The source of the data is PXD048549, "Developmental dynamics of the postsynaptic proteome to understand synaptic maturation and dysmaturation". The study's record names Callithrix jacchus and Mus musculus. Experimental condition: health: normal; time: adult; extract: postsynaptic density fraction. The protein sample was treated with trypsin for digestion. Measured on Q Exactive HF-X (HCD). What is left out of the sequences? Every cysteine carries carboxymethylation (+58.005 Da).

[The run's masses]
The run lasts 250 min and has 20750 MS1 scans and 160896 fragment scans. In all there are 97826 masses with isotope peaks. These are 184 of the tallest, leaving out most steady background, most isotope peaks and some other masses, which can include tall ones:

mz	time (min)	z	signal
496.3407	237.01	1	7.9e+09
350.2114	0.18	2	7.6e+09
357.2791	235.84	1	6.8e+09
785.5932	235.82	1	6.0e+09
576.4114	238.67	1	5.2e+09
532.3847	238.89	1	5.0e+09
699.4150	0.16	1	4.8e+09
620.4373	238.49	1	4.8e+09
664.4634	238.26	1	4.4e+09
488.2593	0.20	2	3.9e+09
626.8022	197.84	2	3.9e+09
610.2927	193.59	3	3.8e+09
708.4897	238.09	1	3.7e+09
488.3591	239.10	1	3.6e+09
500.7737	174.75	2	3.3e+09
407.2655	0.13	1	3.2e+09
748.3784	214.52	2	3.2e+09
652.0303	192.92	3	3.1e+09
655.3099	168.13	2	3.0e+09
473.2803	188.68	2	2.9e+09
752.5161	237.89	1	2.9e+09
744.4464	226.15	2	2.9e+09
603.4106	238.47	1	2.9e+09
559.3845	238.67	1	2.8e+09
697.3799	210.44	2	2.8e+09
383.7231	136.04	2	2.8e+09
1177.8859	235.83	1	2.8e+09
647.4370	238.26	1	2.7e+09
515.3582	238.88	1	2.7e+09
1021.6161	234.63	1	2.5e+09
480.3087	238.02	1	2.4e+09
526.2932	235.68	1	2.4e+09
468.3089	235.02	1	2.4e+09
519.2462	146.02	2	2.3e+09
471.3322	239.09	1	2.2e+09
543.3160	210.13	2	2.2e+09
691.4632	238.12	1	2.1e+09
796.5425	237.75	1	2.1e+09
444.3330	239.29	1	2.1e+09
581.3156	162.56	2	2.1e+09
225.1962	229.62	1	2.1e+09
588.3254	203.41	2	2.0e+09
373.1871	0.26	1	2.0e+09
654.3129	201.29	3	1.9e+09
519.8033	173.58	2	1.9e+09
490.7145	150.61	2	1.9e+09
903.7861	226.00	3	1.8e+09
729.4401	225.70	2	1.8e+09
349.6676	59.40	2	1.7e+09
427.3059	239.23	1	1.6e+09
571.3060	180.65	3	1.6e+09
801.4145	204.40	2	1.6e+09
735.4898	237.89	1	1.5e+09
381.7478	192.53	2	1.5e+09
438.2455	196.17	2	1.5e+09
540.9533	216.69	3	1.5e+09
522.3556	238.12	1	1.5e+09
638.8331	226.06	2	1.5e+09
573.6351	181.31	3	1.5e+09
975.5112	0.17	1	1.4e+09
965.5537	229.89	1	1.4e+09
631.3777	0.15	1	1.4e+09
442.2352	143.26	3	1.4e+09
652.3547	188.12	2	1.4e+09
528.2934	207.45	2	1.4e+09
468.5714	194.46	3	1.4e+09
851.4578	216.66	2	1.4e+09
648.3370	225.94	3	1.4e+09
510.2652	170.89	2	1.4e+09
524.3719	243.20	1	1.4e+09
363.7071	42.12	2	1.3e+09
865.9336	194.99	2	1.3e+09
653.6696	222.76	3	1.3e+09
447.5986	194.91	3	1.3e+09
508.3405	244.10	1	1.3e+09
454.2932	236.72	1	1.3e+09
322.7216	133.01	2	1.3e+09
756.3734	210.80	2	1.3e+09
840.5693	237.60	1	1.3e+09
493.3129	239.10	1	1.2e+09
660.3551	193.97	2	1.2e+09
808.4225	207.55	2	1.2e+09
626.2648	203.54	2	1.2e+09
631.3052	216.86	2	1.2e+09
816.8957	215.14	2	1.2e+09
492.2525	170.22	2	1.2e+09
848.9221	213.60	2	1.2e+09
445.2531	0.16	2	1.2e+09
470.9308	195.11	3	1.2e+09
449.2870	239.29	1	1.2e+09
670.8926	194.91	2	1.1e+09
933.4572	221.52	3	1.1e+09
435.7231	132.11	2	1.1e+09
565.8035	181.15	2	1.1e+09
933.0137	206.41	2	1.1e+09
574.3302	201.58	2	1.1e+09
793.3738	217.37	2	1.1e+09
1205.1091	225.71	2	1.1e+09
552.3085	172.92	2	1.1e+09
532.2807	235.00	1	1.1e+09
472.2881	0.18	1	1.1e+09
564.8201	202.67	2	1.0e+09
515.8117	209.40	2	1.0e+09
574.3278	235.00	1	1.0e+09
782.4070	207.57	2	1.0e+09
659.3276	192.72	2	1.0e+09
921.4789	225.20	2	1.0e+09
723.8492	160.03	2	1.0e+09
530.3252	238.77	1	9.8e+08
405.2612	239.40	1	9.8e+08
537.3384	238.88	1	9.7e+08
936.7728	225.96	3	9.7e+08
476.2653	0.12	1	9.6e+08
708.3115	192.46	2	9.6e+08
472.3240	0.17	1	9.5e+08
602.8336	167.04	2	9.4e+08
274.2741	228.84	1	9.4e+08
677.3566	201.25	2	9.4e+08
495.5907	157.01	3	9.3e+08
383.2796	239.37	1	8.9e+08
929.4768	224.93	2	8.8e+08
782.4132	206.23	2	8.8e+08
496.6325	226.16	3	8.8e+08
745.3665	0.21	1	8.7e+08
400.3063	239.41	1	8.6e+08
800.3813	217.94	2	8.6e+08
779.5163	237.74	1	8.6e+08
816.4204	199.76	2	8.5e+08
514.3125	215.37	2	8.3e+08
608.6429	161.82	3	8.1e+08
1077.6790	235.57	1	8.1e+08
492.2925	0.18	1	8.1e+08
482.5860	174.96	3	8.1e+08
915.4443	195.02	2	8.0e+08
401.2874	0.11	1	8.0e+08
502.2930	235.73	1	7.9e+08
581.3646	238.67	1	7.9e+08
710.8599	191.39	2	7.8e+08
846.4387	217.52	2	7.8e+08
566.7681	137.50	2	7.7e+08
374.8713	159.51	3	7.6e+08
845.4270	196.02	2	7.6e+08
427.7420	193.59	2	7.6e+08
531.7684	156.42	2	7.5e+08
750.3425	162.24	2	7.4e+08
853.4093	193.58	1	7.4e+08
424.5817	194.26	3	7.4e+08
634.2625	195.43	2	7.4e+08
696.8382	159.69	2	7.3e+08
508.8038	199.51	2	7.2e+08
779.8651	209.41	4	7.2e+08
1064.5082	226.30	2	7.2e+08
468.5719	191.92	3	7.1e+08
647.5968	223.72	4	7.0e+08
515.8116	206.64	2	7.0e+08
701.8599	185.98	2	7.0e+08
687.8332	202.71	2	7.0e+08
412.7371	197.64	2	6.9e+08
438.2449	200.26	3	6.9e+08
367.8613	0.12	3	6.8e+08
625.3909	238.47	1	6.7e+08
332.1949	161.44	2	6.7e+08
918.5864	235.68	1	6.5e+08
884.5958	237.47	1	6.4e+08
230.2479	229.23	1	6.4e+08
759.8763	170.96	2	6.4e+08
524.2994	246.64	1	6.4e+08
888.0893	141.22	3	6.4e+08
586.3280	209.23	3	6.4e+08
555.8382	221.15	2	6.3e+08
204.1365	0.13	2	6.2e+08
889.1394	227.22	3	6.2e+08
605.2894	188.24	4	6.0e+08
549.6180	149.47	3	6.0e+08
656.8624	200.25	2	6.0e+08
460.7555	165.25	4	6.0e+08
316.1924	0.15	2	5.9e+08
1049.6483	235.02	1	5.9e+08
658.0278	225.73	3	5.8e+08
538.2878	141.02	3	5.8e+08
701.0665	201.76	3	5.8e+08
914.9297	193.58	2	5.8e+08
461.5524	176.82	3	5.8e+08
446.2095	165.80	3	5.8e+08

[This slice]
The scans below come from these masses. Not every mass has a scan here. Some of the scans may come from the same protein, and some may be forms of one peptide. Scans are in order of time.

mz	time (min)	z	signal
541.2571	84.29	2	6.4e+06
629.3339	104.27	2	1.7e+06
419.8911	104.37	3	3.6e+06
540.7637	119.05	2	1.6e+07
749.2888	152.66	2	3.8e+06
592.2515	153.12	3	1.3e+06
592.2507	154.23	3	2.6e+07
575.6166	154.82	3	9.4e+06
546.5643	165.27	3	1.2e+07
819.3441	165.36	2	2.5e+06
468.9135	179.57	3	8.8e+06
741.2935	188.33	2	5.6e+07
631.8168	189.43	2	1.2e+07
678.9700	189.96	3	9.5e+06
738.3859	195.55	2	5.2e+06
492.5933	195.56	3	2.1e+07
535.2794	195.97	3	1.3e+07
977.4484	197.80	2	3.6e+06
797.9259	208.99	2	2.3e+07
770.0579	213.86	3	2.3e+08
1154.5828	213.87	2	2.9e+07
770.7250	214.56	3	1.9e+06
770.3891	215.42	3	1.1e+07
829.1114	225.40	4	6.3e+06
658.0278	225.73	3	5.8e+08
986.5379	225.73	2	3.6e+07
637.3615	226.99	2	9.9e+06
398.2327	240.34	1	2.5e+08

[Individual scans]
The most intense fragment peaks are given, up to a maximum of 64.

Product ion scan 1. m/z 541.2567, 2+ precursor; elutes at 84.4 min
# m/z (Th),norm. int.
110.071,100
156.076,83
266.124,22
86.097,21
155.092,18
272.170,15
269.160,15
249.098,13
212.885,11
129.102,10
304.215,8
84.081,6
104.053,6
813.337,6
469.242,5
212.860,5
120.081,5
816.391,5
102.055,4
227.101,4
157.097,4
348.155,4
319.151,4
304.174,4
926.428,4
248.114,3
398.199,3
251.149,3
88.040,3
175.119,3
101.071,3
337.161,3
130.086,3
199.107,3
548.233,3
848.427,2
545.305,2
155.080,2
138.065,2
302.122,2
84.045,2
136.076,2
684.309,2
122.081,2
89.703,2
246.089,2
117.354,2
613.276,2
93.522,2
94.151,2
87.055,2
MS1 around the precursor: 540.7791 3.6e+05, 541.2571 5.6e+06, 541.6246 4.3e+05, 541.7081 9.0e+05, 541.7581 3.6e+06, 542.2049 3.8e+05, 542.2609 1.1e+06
Match: HQAFEAELH
Probability correct: 99%
Protein: Spectrin alpha chain, non-erythrocytic 1 (SPTAN1, U3CBW2)
Peak assignments: y1 at 156.076; y2 at 269.160; y3 at 398.199; y4 at 469.242; y7 at 816.391; b2 at 266.124; b3 at 337.161; b5 at 613.276; b6 at 684.309; b7 at 813.337; b8 at 926.428; y1-H2O at 138.065; y2-H2O at 251.149; b2-H2O at 248.114; b2-NH3 at 249.098; b3-H2O at 319.151; internal-AFE at 348.155; Imm-E-H2O at 84.045; Imm-L/I at 86.097; Imm-Q at 101.071; Imm-E at 102.055; Imm-H at 110.071; Imm-F at 120.081

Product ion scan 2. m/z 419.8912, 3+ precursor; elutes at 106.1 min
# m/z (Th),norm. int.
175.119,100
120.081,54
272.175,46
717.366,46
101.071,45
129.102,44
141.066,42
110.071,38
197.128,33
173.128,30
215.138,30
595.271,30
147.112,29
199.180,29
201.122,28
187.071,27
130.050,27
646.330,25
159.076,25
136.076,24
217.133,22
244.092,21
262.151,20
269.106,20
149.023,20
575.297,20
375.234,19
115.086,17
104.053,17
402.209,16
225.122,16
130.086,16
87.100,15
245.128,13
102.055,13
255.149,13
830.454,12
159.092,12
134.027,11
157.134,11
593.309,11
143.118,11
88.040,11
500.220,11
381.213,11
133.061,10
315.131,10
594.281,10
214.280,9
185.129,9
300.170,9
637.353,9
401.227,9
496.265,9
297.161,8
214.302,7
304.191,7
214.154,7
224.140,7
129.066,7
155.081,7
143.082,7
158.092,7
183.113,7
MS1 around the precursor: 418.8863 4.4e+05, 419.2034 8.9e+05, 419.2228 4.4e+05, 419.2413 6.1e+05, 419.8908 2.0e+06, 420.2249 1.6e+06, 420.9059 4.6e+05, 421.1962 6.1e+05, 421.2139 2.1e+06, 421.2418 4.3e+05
Match: ADQLIAAGHYAK
Probability correct: 99%
Protein: Spectrin alpha chain, non-erythrocytic 1 (SPTAN1, U3CBW2)
Peak assignments: y1 at 147.112; y3 at 381.213; y5 at 575.297; y6 at 646.330; y7 at 717.366; y8 at 830.454; b2 at 187.071; b3 at 315.131; y1-H2O at 129.102; y1-NH3 at 130.086; y2-NH3 at 201.122; a2 at 159.076; Imm-D at 88.040; Imm-Q at 101.071; Imm-H at 110.071; Imm-Y at 136.076

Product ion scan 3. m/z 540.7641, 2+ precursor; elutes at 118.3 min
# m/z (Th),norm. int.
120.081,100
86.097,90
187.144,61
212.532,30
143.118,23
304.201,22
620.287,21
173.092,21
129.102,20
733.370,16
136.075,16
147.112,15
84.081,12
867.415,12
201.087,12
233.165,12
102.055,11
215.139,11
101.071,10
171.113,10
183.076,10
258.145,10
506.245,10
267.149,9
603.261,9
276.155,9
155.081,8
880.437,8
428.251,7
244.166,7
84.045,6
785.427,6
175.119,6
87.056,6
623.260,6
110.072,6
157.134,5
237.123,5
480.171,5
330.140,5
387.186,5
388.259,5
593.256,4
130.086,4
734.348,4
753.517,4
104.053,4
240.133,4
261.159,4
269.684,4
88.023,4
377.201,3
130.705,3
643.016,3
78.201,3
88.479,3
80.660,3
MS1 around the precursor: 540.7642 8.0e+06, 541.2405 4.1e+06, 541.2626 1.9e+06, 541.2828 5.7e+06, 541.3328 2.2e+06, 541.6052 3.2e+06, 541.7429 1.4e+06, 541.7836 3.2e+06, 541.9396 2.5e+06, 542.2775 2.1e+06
Match: EAFLNTEEK
Probability correct: 99%
Protein: Spectrin alpha chain, non-erythrocytic 1 (SPTAN1, U3CBW2)
Peak assignments: y1 at 147.112; y2 at 276.155; y4 at 506.245; y5 at 620.287; y6 at 733.370; y7 at 880.437; b2 at 201.087; y1-H2O at 129.102; y1-NH3 at 130.086; y2-H2O at 258.145; y3-H2O at 387.186; y5-NH3 at 603.261; b2-H2O at 183.076; b3-H2O at 330.140; a1 at 102.055; a2 at 173.092; internal-FL-CO at 233.165; internal-FL at 261.159; Imm-E-H2O at 84.045; Imm-K-NH3 at 84.081; Imm-L/I at 86.097; Imm-N at 87.056; Imm-F at 120.081

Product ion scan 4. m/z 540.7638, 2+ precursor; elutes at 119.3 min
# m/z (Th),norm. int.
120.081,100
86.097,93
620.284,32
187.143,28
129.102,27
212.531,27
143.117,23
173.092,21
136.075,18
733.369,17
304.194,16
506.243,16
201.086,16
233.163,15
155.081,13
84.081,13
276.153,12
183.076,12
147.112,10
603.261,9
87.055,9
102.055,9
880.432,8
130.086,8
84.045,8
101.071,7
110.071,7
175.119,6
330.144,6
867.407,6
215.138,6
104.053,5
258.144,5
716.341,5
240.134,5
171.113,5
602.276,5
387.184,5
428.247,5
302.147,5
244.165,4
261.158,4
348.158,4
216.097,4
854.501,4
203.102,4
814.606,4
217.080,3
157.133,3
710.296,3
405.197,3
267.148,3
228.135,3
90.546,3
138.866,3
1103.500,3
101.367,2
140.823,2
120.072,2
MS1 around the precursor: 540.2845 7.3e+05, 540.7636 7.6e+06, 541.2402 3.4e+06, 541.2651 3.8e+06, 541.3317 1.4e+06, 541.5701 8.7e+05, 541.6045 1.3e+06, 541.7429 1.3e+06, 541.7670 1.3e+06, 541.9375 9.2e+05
The same precursor as scan 3. Recurring here: scan 3's b2, y1, y2, y4, y5, y6 and y7.
Match: EAFLNTEEK
Probability correct: 99%
Protein: Spectrin alpha chain, non-erythrocytic 1 (SPTAN1, U3CBW2)
Peak assignments: y1 at 147.112; y2 at 276.153; y3 at 405.197; y4 at 506.243; y5 at 620.284; y6 at 733.369; y7 at 880.432; b2 at 201.086; b3 at 348.158; y1-H2O at 129.102; y1-NH3 at 130.086; y2-H2O at 258.144; y3-H2O at 387.184; y5-H2O at 602.276; y5-NH3 at 603.261; y6-NH3 at 716.341; b2-H2O at 183.076; b3-H2O at 330.144; a1 at 102.055; a2 at 173.092; internal-NT at 216.097; internal-LN at 228.135; internal-FL-CO at 233.163; internal-FL at 261.158; Imm-E-H2O at 84.045; Imm-K-NH3 at 84.081; Imm-L/I at 86.097; Imm-N at 87.055; Imm-F at 120.081

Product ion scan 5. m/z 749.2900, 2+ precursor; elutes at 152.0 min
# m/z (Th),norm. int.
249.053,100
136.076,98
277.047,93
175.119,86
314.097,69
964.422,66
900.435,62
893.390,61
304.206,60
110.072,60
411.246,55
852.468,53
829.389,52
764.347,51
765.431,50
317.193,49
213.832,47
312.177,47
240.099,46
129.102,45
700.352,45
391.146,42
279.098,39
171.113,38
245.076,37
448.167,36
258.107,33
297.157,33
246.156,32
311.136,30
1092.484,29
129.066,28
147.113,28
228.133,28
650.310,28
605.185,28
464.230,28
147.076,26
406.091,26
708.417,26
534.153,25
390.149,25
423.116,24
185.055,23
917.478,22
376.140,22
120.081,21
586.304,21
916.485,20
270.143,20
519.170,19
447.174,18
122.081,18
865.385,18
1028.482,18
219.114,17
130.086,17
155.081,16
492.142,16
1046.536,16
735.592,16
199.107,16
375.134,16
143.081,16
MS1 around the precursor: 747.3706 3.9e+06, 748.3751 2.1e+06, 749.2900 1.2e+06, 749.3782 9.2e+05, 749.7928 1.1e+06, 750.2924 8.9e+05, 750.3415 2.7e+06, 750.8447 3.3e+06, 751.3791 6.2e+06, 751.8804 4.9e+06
Match: DCEQAENWM[Oxidation]AAR
Probability correct: 99%
Protein: Spectrin alpha chain, non-erythrocytic 1 (SPTAN1, U3CBW2)
Peak assignments: y1 at 175.119; y2 at 246.156; y3 at 317.193; y4 at 464.230; y5 at 650.310; y6 at 764.347; y7 at 893.390; y8 at 964.422; y9 at 1092.484; b2 at 277.047; b3 at 406.091; b4 at 534.153; b5 at 605.185; y6-CH4SO at 700.352; y7-CH4SO at 829.389; y8-CH4SO at 900.435; y9-CH4SO at 1028.482; a2 at 249.053; internal-NWM[Oxidation] at 448.167

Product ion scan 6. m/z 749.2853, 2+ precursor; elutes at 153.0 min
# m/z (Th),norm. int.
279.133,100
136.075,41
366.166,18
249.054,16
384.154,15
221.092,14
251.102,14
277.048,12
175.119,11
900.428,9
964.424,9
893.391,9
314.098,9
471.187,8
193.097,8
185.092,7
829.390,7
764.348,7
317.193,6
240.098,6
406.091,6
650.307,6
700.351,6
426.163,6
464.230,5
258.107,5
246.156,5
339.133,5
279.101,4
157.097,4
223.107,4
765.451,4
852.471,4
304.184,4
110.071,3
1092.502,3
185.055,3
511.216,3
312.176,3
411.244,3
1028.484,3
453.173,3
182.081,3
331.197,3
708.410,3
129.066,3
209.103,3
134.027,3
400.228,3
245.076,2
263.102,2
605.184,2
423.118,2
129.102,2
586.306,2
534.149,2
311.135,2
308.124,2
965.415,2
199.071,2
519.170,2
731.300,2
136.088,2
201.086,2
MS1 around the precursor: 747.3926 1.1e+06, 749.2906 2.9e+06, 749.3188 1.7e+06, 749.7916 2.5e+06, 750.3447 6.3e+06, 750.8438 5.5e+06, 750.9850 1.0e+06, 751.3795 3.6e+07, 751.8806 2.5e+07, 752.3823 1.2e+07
Same precursor as scan 5. Recurring here: that scan's y1, y2, y3, y4, y5, y6, y7 and y8.
Match: DCEQAENWM[Oxidation]AAR
Probability correct: 90%
Protein: Spectrin alpha chain, non-erythrocytic 1 (SPTAN1, U3CBW2)
Peak assignments: y1 at 175.119; y2 at 246.156; y3 at 317.193; y4 at 464.230; y5 at 650.307; y6 at 764.348; y7 at 893.391; y8 at 964.424; b2 at 277.048; b3 at 406.091; b4 at 534.149; b5 at 605.184; y4-CH4SO at 400.228; y5-CH4SO at 586.306; y6-CH4SO at 700.351; y7-CH4SO at 829.390; y8-CH4SO at 900.428; y9-CH4SO at 1028.484; a2 at 249.054

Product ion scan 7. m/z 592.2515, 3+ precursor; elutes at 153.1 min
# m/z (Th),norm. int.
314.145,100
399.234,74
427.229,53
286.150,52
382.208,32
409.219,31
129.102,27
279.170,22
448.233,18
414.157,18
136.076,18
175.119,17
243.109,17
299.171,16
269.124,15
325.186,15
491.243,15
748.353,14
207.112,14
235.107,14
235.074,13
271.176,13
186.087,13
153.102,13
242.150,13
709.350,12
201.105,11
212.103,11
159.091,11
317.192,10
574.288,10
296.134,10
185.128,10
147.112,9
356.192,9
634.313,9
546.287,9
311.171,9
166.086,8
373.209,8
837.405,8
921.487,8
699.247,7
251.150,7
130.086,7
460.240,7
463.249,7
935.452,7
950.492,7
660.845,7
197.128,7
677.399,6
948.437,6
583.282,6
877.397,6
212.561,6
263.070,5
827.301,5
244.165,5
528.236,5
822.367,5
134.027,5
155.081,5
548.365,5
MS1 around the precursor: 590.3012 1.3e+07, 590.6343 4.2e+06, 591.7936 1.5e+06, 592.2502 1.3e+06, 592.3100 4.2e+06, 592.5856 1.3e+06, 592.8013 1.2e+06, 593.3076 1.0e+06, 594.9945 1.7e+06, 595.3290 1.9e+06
Match: HRDCEQAENWMAAR
Probability correct: 90%
Protein: Spectrin alpha chain, non-erythrocytic 1 (SPTAN1, U3CBW2)
Peak assignments: y1 at 175.119; y3 at 317.192; y4 at 448.233; y5 at 634.313; y6 at 748.353; y7 at 877.397; y8 at 948.437; b5 at 699.247; b6 at 827.301; b6++ at 414.157; Imm-W at 159.091

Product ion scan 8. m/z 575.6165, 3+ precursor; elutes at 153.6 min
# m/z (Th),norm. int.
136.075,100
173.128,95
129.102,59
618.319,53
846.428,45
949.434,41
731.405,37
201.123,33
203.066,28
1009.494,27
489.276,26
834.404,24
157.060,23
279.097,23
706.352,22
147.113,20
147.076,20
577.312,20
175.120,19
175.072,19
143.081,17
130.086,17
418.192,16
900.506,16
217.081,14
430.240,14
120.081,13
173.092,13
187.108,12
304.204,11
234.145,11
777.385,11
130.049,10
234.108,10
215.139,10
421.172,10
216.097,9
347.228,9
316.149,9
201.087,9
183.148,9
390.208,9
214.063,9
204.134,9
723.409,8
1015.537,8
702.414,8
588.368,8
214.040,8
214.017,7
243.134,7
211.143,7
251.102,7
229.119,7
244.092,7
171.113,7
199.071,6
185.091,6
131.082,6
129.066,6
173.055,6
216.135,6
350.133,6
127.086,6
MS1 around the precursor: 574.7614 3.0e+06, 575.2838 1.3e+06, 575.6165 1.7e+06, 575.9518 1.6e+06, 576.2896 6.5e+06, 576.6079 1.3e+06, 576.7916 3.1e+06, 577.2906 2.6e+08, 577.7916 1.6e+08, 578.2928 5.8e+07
Match: SDESYKDPTNIQLSK
Probability correct: 98%
Protein: Spectrin alpha chain, non-erythrocytic 1 (SPTAN1, U3CBW2)
Peak assignments: y1 at 147.113; y2 at 234.145; y3 at 347.228; y5 at 588.368; y6 at 702.414; y8 at 900.506; y9 at 1015.537; b2 at 203.066; y1-H2O at 129.102; y1-NH3 at 130.086; y2-H2O at 216.135; a2 at 175.072; Imm-Y at 136.075

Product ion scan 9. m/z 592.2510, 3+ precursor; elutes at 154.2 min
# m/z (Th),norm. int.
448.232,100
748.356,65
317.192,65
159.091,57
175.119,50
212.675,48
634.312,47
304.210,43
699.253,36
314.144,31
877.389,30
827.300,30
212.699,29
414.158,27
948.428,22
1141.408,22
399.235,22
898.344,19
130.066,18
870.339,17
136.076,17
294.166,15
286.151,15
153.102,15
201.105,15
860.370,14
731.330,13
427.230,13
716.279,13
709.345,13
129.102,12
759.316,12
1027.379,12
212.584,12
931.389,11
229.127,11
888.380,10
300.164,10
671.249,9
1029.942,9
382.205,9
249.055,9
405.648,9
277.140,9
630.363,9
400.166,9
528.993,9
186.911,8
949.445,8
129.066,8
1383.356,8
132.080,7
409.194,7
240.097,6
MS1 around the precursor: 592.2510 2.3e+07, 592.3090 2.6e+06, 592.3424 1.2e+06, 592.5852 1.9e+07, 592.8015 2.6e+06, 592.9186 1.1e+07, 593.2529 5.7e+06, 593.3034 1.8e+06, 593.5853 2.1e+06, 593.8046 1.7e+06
The same precursor as scan 7. The peaks in common include that scan's b6++, y1, y3, y4, y5, y6, y7 and y8.
Match: HRDCEQAENWMAAR
Probability correct: 99%
Protein: Spectrin alpha chain, non-erythrocytic 1 (SPTAN1, U3CBW2)
Peak assignments: y1 at 175.119; y3 at 317.192; y4 at 448.232; y5 at 634.312; y6 at 748.356; y7 at 877.389; y8 at 948.428; b2 at 294.166; b3 at 409.194; b5 at 699.253; b6 at 827.300; b6++ at 414.158; b7 at 898.344; b8 at 1027.379; y2-NH3 at 229.127; y3-NH3 at 300.164; y6-NH3 at 731.330; y7-NH3 at 860.370; b2-NH3 at 277.140; b6-NH3++ at 405.648; a5 at 671.249; Imm-W at 159.091

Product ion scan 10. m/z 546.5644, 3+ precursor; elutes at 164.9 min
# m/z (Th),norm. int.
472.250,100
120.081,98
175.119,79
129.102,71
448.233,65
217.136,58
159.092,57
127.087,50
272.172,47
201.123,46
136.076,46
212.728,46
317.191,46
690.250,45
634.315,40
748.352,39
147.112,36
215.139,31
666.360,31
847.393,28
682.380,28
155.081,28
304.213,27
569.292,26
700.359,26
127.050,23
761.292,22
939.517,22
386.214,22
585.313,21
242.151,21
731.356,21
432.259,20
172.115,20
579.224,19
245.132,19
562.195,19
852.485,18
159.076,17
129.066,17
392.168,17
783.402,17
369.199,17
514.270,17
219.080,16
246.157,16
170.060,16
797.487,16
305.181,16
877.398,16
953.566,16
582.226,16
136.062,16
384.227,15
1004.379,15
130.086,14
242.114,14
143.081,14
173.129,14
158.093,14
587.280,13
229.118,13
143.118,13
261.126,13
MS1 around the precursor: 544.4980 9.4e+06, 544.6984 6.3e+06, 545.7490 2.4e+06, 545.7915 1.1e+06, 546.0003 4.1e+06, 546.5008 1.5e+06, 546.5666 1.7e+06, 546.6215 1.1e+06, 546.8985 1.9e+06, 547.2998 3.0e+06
Compared with scan 9, the neutral mass is about 137.06 Da lighter. The peaks in common include scan 9's y1, y3, y4, y5, y6 and y7. Moved by the same mass: scan 9's b5 to 562.195 (b4 here), b6 to 690.250 (b5 here), b7 to 761.292 (b6 here).
Match: RDCEQAENWMAAR
Probability correct: 99%
Protein: Spectrin alpha chain, non-erythrocytic 1 (SPTAN1, U3CBW2)
Peak assignments: y1 at 175.119; y2 at 246.157; y3 at 317.191; y4 at 448.233; y5 at 634.315; y6 at 748.352; y7 at 877.398; b4 at 562.195; b5 at 690.250; b6 at 761.292; b8 at 1004.379; y1-NH3 at 158.093; Imm-W at 159.092

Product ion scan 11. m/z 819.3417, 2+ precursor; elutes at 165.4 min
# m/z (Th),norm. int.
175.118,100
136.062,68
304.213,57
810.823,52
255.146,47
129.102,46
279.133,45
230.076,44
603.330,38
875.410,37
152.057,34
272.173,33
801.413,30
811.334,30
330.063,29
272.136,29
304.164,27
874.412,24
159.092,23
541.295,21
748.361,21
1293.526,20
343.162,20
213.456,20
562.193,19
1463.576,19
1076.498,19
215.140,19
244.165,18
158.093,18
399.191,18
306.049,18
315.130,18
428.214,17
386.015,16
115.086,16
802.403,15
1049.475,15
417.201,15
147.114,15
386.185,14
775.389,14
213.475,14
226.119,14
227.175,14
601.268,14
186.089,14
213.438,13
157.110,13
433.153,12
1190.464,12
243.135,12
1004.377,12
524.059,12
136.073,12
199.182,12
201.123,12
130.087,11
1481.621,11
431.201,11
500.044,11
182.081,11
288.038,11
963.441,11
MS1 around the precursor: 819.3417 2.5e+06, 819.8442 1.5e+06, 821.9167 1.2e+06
The same neutral mass as scan 10, in a different charge state and at about the same time. Recurring here: that scan's b4, b8, y1 and y6.
Match: RDCEQAENWMAAR
Probability correct: 99%
Protein: Spectrin alpha chain, non-erythrocytic 1 (SPTAN1, U3CBW2)
Peak assignments: y1 at 175.118; y6 at 748.361; y9 at 1076.498; b2 at 272.136; b3 at 433.153; b4 at 562.193; b8 at 1004.377; b9 at 1190.464; b12 at 1463.576; y1-H2O at 157.110; y1-NH3 at 158.093; precursor-NH3++ at 810.823; internal-AEN at 315.130; Imm-W at 159.092

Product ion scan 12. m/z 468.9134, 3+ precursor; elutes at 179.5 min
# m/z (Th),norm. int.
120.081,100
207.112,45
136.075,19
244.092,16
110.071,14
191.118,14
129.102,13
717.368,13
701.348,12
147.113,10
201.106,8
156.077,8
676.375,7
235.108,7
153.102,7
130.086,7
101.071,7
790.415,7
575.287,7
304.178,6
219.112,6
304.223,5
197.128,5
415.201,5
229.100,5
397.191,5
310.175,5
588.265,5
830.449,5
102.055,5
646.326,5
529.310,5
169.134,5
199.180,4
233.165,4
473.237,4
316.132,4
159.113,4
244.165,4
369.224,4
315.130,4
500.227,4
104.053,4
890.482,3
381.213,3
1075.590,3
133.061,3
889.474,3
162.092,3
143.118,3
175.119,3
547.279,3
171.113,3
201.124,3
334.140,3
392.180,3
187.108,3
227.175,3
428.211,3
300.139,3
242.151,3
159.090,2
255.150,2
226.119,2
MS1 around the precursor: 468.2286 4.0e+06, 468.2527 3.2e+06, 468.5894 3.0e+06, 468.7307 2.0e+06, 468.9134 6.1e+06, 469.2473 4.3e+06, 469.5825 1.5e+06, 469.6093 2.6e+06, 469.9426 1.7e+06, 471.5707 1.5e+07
Relative to scan 2, this peptide measures about 147.07 Da heavier. Recurring here: scan 2's y1, y3, y6 and y7. Moved by the same mass: scan 2's b2 to 334.140 (b3 here).
Match: FADQLIAAGHYAK
Probability correct: 99%
Protein: Spectrin alpha chain, non-erythrocytic 1 (SPTAN1, U3CBW2)
Peak assignments: y1 at 147.113; y3 at 381.213; y6 at 646.326; y7 at 717.368; b2 at 219.112; b3 at 334.140; b5 at 575.287; y1-H2O at 129.102; y1-NH3 at 130.086; y2-NH3 at 201.124; b3-H2O at 316.132; a2 at 191.118; internal-LI-CO at 199.180; internal-YA-CO at 207.112; internal-LI at 227.175; internal-YA at 235.108; internal-QL at 242.151; internal-DQ at 244.092; internal-ADQ at 315.130; internal-ADQL at 428.211; Imm-Q at 101.071; Imm-H at 110.071; Imm-F at 120.081; Imm-Y at 136.075

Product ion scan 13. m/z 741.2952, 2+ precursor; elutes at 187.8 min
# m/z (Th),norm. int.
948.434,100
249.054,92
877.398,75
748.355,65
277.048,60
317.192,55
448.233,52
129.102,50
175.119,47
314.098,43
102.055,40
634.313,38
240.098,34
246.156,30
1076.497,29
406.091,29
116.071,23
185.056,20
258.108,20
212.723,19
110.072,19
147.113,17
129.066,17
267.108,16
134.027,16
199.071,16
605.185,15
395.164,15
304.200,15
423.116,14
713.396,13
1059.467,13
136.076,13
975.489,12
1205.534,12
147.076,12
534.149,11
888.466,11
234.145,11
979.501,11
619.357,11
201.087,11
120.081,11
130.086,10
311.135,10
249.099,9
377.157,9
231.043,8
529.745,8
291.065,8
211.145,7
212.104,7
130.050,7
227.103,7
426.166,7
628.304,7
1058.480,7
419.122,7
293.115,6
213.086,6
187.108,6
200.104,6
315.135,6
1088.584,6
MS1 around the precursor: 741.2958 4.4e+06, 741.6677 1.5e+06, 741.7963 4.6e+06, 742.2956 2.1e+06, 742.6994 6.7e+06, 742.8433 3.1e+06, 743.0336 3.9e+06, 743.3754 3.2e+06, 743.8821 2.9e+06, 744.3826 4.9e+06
Against scan 6, this peptide measures about 15.98 Da lighter. Shared peaks include scan 6's b2, b3, b4, b5, y1, y2 and y3. Shifted by that mass: that scan's y5 to 634.313, y6 to 748.355, y7 to 877.398, y8 to 948.434.
Match: DCEQAENWMAAR
Probability correct: 99%
Protein: Spectrin alpha chain, non-erythrocytic 1 (SPTAN1, U3CBW2)
Peak assignments: y1 at 175.119; y2 at 246.156; y3 at 317.192; y4 at 448.233; y5 at 634.313; y6 at 748.355; y7 at 877.398; y8 at 948.434; y9 at 1076.497; y10 at 1205.534; b2 at 277.048; b3 at 406.091; b4 at 534.149; b5 at 605.185; y9-H2O at 1058.480; y9-NH3 at 1059.467; y9-H2O++ at 529.745; a2 at 249.054; internal-QA at 200.104; internal-AE at 201.087; internal-EQ-H2O at 240.098; internal-EQ at 258.108; internal-CE at 291.065; internal-CEQ at 419.122; Imm-E at 102.055

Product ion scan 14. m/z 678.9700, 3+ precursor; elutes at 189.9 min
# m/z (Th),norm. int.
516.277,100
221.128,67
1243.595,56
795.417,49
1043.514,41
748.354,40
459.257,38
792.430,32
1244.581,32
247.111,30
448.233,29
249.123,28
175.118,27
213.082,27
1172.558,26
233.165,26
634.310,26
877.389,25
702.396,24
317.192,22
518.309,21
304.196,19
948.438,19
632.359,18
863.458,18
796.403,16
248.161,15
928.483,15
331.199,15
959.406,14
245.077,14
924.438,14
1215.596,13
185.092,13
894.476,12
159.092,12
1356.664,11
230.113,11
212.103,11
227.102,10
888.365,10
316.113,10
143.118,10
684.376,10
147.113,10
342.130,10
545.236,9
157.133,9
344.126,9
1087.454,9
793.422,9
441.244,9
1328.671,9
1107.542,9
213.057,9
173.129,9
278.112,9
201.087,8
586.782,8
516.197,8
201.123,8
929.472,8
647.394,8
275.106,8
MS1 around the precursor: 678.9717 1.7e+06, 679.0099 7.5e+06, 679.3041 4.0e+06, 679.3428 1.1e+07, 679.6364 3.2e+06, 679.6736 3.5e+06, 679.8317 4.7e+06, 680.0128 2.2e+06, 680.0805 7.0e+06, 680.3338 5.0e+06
Against scan 7, the neutral mass is about 260.16 Da heavier. Recurring here: scan 7's y1, y3, y4, y5, y6, y7 and y8. Shifted by that mass: scan 7's b5 to 959.406 (b7 here), b6 to 1087.454 (b8 here).
Match: LFHRDCEQAENWMAAR
Probability correct: 99%
Protein: Spectrin alpha chain, non-erythrocytic 1 (SPTAN1, U3CBW2)
Peak assignments: y1 at 175.118; y3 at 317.192; y4 at 448.233; y5 at 634.310; y6 at 748.354; y7 at 877.389; y8 at 948.438; b7 at 959.406; b8 at 1087.454; a2 at 233.165; Imm-W at 159.092

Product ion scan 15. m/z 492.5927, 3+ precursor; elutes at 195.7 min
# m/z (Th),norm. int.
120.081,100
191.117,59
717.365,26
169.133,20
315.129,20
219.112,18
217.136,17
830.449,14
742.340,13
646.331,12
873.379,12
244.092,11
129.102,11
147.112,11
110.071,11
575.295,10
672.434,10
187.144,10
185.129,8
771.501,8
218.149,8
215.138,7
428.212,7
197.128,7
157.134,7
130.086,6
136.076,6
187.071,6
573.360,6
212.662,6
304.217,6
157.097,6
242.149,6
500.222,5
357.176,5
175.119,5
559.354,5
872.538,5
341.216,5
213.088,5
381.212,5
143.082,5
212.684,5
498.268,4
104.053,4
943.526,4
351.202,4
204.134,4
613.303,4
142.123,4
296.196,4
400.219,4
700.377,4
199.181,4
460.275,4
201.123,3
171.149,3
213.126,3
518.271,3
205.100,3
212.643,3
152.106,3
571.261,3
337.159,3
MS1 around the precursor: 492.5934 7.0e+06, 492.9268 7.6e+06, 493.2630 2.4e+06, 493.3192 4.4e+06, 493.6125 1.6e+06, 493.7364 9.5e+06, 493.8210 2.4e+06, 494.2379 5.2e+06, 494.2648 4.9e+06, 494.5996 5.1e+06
Relative to scan 12, the neutral mass is about 71.04 Da heavier. Recurring here: scan 12's y1, y3 and y7.
Match: AFADQLIAAGHYAK
Probability correct: 99%
Protein: Spectrin alpha chain, non-erythrocytic 1 (SPTAN1, U3CBW2)
Peak assignments: y1 at 147.112; y2 at 218.149; y3 at 381.212; y4 at 518.271; y5 at 575.295; y7 at 717.365; y9 at 943.526; b2 at 219.112; y1-H2O at 129.102; y1-NH3 at 130.086; y2-NH3 at 201.123; a2 at 191.117; internal-AA at 143.082; internal-IA-CO at 157.134; internal-IA at 185.129; internal-AD at 187.071; internal-QL at 242.149; internal-DQ at 244.092; internal-ADQ at 315.129; internal-AAGH at 337.159; internal-DQL at 357.176; internal-ADQL at 428.212; Imm-H at 110.071; Imm-F at 120.081; Imm-Y at 136.076

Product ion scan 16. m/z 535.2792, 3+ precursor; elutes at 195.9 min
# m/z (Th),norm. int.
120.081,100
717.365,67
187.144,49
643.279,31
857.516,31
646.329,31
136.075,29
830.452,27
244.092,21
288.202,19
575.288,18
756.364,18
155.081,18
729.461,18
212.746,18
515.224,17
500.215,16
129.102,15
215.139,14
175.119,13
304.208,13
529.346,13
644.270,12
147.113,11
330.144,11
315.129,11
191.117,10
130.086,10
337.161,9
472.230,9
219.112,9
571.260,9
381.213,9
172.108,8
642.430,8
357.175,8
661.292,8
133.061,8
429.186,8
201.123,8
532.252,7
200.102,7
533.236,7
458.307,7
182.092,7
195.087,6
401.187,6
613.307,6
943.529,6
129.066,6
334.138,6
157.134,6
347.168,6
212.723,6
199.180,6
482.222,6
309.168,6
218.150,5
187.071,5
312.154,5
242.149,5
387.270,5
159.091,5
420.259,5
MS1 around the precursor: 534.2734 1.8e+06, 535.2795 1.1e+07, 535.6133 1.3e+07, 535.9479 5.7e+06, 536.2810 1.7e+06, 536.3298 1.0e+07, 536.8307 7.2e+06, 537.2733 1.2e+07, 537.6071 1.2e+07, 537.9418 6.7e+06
Compared with scan 15, this peptide measures about 128.06 Da heavier. The peaks in common include that scan's y1, y2, y3, y5, y7 and y9. Shifted by that mass: scan 15's b2 to 347.168 (b3 here), y4 to 646.329 (y6 here).
Match: QAFADQLIAAGHYAK
Probability correct: 99%
Protein: Spectrin alpha chain, non-erythrocytic 1 (SPTAN1, U3CBW2)
Peak assignments: y1 at 147.113; y2 at 218.150; y3 at 381.213; y5 at 575.288; y6 at 646.329; y7 at 717.365; y8 at 830.452; y9 at 943.529; b2 at 200.102; b3 at 347.168; b5 at 533.236; b6 at 661.292; y1-H2O at 129.102; y1-NH3 at 130.086; y2-NH3 at 201.123; b2-H2O at 182.092; b3-NH3 at 330.144; b4-NH3 at 401.187; b5-H2O at 515.224; b6-H2O at 643.279; b6-NH3 at 644.270; b7-H2O at 756.364; a2 at 172.108; internal-AG at 129.066; internal-AD at 187.071; internal-AF-CO at 191.117; internal-GH at 195.087; internal-AF at 219.112; internal-QL at 242.149; internal-DQ at 244.092; internal-ADQ at 315.129; internal-FAD at 334.138; internal-AAGH at 337.161; internal-DQL at 357.175; internal-AGHY at 429.186; Imm-F at 120.081; Imm-Y at 136.075

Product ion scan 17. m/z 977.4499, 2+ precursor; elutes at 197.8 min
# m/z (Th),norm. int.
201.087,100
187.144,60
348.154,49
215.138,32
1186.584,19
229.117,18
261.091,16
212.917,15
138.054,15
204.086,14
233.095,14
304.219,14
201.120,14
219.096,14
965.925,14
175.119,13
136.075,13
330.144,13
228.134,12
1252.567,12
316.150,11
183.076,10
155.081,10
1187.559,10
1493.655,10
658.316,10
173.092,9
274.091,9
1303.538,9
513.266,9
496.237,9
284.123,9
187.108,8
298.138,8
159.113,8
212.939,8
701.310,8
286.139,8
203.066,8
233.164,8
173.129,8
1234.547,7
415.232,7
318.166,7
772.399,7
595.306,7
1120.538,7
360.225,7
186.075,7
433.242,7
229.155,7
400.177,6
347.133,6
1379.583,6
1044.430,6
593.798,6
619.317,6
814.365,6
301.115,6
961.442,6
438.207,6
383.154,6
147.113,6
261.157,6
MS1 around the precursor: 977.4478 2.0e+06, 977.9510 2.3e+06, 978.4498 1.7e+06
Compared with scan 4, this peptide measures about 873.37 Da heavier. The peaks in common include that scan's b2 and b3. Shifted by that mass: that scan's y5 to 1493.655 (y14 here).
Match: EAFLNTEEKGDSLDSVEA
Probability correct: 85%
Protein: Spectrin alpha chain, non-erythrocytic 1 (SPTAN1, U3CBW2)
Peak assignments: y2 at 219.096; y3 at 318.166; y14 at 1493.655; b2 at 201.087; b3 at 348.154; b11 at 1234.547; b2-H2O at 183.076; b3-H2O at 330.144; b6-H2O at 658.316; a2 at 173.092; internal-DSL-H2O at 298.138; internal-DSL at 316.150

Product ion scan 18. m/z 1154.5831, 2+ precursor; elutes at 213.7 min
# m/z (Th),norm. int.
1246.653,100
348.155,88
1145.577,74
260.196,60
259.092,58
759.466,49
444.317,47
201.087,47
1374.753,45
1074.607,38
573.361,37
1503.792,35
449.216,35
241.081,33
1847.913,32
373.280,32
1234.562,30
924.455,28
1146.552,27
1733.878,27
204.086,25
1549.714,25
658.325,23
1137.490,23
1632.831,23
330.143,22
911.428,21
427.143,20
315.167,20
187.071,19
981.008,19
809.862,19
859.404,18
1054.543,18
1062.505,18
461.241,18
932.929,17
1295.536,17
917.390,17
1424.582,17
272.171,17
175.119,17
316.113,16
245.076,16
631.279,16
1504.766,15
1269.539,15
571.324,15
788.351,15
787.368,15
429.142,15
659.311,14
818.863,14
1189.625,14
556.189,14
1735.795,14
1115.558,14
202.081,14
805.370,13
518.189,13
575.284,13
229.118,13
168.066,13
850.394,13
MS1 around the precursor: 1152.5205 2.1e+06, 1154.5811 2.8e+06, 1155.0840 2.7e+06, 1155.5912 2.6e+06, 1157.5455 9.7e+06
Relative to scan 17, the neutral mass is about 354.27 Da heavier. Shared peaks include scan 17's b2, b3 and b11. Moved by the same mass: that scan's y2 to 573.361 (y5 here), y14 to 1847.913 (y17 here).
Match: EAFLNTEEKGDSLDSVEALIK
Probability correct: 99%
Protein: Spectrin alpha chain, non-erythrocytic 1 (SPTAN1, U3CBW2)
Peak assignments: y2 at 260.196; y3 at 373.280; y4 at 444.317; y5 at 573.361; y7 at 759.466; y10 at 1074.607; y11 at 1189.625; y12 at 1246.653; y13 at 1374.753; y14 at 1503.792; y15 at 1632.831; y16 at 1733.878; y17 at 1847.913; y17++ at 924.455; y18++ at 981.008; y19++ at 1054.543; b2 at 201.087; b3 at 348.155; b4 at 461.241; b5 at 575.284; b7 at 805.370; b9 at 1062.505; b11 at 1234.562; b14 at 1549.714; b15++ at 818.863; b16 at 1735.795; b17++ at 932.929; b3-H2O at 330.143; b6-H2O at 658.325; b6-NH3 at 659.311; b7-H2O at 787.368; b7-NH3 at 788.351; b8-NH3 at 917.390; b15-H2O++ at 809.862; b16-H2O++ at 859.404; precursor-H2O++ at 1145.577; internal-LD at 229.118; internal-EE-H2O at 241.081; internal-EE at 259.092; internal-EKG at 315.167

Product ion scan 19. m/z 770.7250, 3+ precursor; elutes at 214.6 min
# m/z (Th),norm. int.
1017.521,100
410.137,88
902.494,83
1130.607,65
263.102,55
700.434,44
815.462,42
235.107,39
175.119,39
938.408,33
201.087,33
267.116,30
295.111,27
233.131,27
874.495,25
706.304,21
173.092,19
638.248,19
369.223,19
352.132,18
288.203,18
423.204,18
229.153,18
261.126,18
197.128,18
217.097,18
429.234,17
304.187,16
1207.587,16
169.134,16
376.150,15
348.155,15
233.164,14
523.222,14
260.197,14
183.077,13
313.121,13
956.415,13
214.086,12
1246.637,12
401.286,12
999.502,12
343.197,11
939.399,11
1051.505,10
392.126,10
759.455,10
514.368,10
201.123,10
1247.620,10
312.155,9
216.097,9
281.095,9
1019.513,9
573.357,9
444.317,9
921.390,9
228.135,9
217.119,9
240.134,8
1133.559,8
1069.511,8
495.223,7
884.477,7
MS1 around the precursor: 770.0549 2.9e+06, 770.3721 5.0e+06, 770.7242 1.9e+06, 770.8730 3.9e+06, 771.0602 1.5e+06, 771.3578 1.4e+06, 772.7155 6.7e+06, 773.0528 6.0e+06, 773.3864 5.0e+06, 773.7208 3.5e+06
Match: EAFLNTEEKGDSLDSVEALIK with an M+2 precursor
Probability correct: 85%
Protein: Spectrin alpha chain, non-erythrocytic 1 (SPTAN1, U3CBW2)
Peak assignments: y2 at 260.197; y4 at 444.317; y5 at 573.357; y7 at 759.455; y8 at 874.495; y12 at 1246.637; b2 at 201.087; b3 at 348.155; y8-NH3++ at 429.234; b2-H2O at 183.077; a2 at 173.092

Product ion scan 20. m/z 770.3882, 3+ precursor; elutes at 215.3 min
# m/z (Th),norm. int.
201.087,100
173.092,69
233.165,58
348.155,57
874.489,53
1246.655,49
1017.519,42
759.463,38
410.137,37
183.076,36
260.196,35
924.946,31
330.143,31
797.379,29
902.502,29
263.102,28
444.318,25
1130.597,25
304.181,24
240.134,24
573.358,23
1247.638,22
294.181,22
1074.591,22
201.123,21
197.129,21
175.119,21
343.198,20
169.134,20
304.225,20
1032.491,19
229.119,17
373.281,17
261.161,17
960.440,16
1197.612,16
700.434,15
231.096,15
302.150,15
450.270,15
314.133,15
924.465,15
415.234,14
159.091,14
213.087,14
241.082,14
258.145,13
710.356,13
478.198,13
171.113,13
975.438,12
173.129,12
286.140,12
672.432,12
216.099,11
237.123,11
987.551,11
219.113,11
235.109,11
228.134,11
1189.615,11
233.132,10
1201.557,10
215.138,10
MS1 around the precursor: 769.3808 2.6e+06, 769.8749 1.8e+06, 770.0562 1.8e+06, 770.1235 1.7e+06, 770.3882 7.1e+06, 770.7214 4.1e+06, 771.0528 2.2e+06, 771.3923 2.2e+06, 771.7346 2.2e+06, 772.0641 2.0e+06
Match: EAFLNTEEKGDSLDSVEALIK with an M+1 precursor
Probability correct: 75%
Could also be: EAFLN[Deamidated]TEEKGDSLDSVEALIK - 10%
Protein: Spectrin alpha chain, non-erythrocytic 1 (SPTAN1, U3CBW2)
Peak assignments, assuming the first: y2 at 260.196; y3 at 373.281; y4 at 444.318; y5 at 573.358; y6 at 672.432; y7 at 759.463; y8 at 874.489; y10 at 1074.591; y12 at 1246.655; y17++ at 924.465; b2 at 201.087; b3 at 348.155; b2-H2O at 183.076; b3-H2O at 330.143; a2 at 173.092

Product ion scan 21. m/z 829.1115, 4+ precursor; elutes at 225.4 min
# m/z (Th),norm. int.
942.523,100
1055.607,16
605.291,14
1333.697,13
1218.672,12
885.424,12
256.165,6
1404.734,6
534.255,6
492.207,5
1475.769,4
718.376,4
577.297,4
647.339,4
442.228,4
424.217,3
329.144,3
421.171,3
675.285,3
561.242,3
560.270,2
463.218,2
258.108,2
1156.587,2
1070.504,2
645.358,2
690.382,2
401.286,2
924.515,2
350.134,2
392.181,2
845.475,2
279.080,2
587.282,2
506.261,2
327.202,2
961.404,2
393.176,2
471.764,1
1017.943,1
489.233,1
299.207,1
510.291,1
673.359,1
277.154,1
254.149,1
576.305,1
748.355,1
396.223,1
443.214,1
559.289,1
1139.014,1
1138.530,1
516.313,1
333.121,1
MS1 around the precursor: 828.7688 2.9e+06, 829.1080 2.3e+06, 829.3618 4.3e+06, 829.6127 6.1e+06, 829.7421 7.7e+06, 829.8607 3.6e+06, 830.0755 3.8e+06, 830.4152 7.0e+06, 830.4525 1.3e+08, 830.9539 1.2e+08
Match: MM[Oxidation]LDQCLELQLFHRDCEQAENWMAAR
Probability correct: 30%
Could also be: M[Oxidation]MLDQCLELQLFHRDCEQAENWMAAR - 30%
Protein: Spectrin alpha chain, non-erythrocytic 1 (SPTAN1, U3CBW2), if the peptide is right
Peak assignments, assuming the first: y6 at 748.355; y15++ at 961.404; y16++ at 1017.943; y18++ at 1138.530; b2 at 279.080

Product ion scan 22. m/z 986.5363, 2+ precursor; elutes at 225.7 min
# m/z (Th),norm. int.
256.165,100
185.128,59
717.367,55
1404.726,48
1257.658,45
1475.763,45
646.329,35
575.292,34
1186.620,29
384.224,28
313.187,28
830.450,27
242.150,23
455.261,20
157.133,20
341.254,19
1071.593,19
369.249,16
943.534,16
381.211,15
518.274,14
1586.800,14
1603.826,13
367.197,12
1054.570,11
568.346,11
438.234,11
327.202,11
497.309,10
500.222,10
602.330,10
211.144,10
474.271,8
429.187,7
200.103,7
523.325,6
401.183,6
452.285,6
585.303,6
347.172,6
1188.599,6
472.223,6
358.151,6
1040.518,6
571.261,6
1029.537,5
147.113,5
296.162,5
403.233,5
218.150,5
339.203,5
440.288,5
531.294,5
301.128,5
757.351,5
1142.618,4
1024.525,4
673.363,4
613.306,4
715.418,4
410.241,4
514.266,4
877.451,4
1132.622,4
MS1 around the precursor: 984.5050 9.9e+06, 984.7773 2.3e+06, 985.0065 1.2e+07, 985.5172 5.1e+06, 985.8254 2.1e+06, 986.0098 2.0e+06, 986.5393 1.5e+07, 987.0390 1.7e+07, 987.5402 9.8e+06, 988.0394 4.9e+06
Compared with scan 16, the neutral mass is about 368.24 Da heavier. The peaks in common include scan 16's y1, y2, y3, y5, y6, y7, y8 and y9. Shifted by that mass: scan 16's b2 to 568.346 (b6 here), b3 to 715.418 (b7 here), b6 to 1029.537 (b10 here).
Match: IAALQAFADQLIAAGHYAK
Probability correct: 99%
Protein: Spectrin alpha chain, non-erythrocytic 1 (SPTAN1, U3CBW2)
Peak assignments: y1 at 147.113; y2 at 218.150; y3 at 381.211; y4 at 518.274; y5 at 575.292; y6 at 646.329; y7 at 717.367; y8 at 830.450; y9 at 943.534; y10 at 1071.593; y11 at 1186.620; y12 at 1257.658; y13 at 1404.726; y14 at 1475.763; y15 at 1603.826; b2 at 185.128; b3 at 256.165; b4 at 369.249; b5 at 497.309; b6 at 568.346; b7 at 715.418; b10 at 1029.537; b11 at 1142.618; y10-NH3 at 1054.570; y11-NH3++ at 585.303; y15-NH3 at 1586.800; a2 at 157.133; a4 at 341.254; internal-QA at 200.103; internal-LQ at 242.150; internal-HY at 301.128; internal-ALQ at 313.187; internal-QAF at 347.172; internal-GHY at 358.151; internal-AALQ at 384.224; internal-AGHY at 429.187

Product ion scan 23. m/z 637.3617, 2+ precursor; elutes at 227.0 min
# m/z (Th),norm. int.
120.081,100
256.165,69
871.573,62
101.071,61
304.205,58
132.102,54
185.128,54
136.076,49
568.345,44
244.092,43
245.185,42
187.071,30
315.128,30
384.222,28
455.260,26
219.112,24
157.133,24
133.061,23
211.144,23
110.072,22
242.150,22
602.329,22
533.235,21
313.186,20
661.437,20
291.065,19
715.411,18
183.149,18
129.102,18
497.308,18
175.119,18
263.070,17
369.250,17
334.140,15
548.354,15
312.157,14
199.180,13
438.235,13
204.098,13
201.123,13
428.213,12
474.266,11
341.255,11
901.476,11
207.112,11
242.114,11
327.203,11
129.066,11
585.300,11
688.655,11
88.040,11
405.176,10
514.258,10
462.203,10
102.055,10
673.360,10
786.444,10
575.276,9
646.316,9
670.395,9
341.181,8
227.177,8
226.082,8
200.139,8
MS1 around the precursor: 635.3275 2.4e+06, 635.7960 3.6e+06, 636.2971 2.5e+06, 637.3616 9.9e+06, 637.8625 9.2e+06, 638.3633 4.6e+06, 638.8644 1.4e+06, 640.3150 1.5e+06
Relative to scan 22, the neutral mass is about 698.35 Da lighter. Recurring here: scan 22's b2, b3, b4, b5, b6 and b7. Shifted by that mass: scan 22's y8 to 132.102 (y1 here), y9 to 245.185 (y2 here).
Match: IAALQAFADQLI
Probability correct: 99%
Protein: Spectrin alpha chain, non-erythrocytic 1 (SPTAN1, U3CBW2)
Peak assignments: y1 at 132.102; y2 at 245.185; b2 at 185.128; b3 at 256.165; b4 at 369.250; b5 at 497.308; b6 at 568.345; b7 at 715.411; b8 at 786.444; b9 at 901.476; y2-H2O at 227.177; a2 at 157.133; a4 at 341.255; internal-ALQ at 313.186; internal-ADQ at 315.128; internal-FAD at 334.140; internal-AALQ at 384.222; internal-AFAD at 405.176; internal-ADQL at 428.213; Imm-D at 88.040; Imm-Q at 101.071; Imm-F at 120.081

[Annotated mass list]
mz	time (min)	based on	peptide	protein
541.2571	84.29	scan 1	HQAFEAELH	SPTAN1
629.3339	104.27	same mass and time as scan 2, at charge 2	ADQLIAAGHYAK	SPTAN1
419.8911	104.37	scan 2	ADQLIAAGHYAK	SPTAN1
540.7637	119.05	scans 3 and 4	EAFLNTEEK	SPTAN1
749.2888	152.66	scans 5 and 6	DCEQAENWM[Oxidation]AAR	SPTAN1
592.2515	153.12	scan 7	HRDCEQAENWMAAR	SPTAN1
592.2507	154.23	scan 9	HRDCEQAENWMAAR	SPTAN1
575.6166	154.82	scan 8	SDESYKDPTNIQLSK	SPTAN1
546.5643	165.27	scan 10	RDCEQAENWMAAR	SPTAN1
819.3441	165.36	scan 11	RDCEQAENWMAAR	SPTAN1
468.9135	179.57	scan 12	FADQLIAAGHYAK	SPTAN1
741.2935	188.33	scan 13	DCEQAENWMAAR	SPTAN1
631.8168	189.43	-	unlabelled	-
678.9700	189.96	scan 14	LFHRDCEQAENWMAAR	SPTAN1
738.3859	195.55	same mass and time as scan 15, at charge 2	AFADQLIAAGHYAK	SPTAN1
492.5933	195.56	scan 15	AFADQLIAAGHYAK	SPTAN1
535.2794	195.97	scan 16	QAFADQLIAAGHYAK	SPTAN1
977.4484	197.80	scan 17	EAFLNTEEKGDSLDSVEA	SPTAN1
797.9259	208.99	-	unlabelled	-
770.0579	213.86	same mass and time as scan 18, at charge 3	EAFLNTEEKGDSLDSVEALIK	SPTAN1
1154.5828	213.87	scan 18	EAFLNTEEKGDSLDSVEALIK	SPTAN1
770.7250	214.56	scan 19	EAFLNTEEKGDSLDSVEALIK with an M+2 precursor	SPTAN1
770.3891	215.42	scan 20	EAFLNTEEKGDSLDSVEALIK with an M+1 precursor (uncertain)	SPTAN1
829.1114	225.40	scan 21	MM[Oxidation]LDQCLELQLFHRDCEQAENWMAAR (only a guess)	SPTAN1, if the peptide is right
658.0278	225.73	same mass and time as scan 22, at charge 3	IAALQAFADQLIAAGHYAK	SPTAN1
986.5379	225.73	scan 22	IAALQAFADQLIAAGHYAK	SPTAN1
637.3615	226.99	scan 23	IAALQAFADQLI	SPTAN1
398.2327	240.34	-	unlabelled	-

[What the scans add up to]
- Scans 1, 2, 3, 4, 5, 6, 7, 8, 9, 10, 11, 12, 13, 14, 15, 16, 17, 18, 19, 20, 22 and 23: 15 peptides of Spectrin alpha chain, non-erythrocytic 1 (SPTAN1, U3CBW2). These scans cover residues 1449-1485, 1501-1519, 1575-1589 and 1597-1605 of its 2477 residues. Scan 21 may belong here too.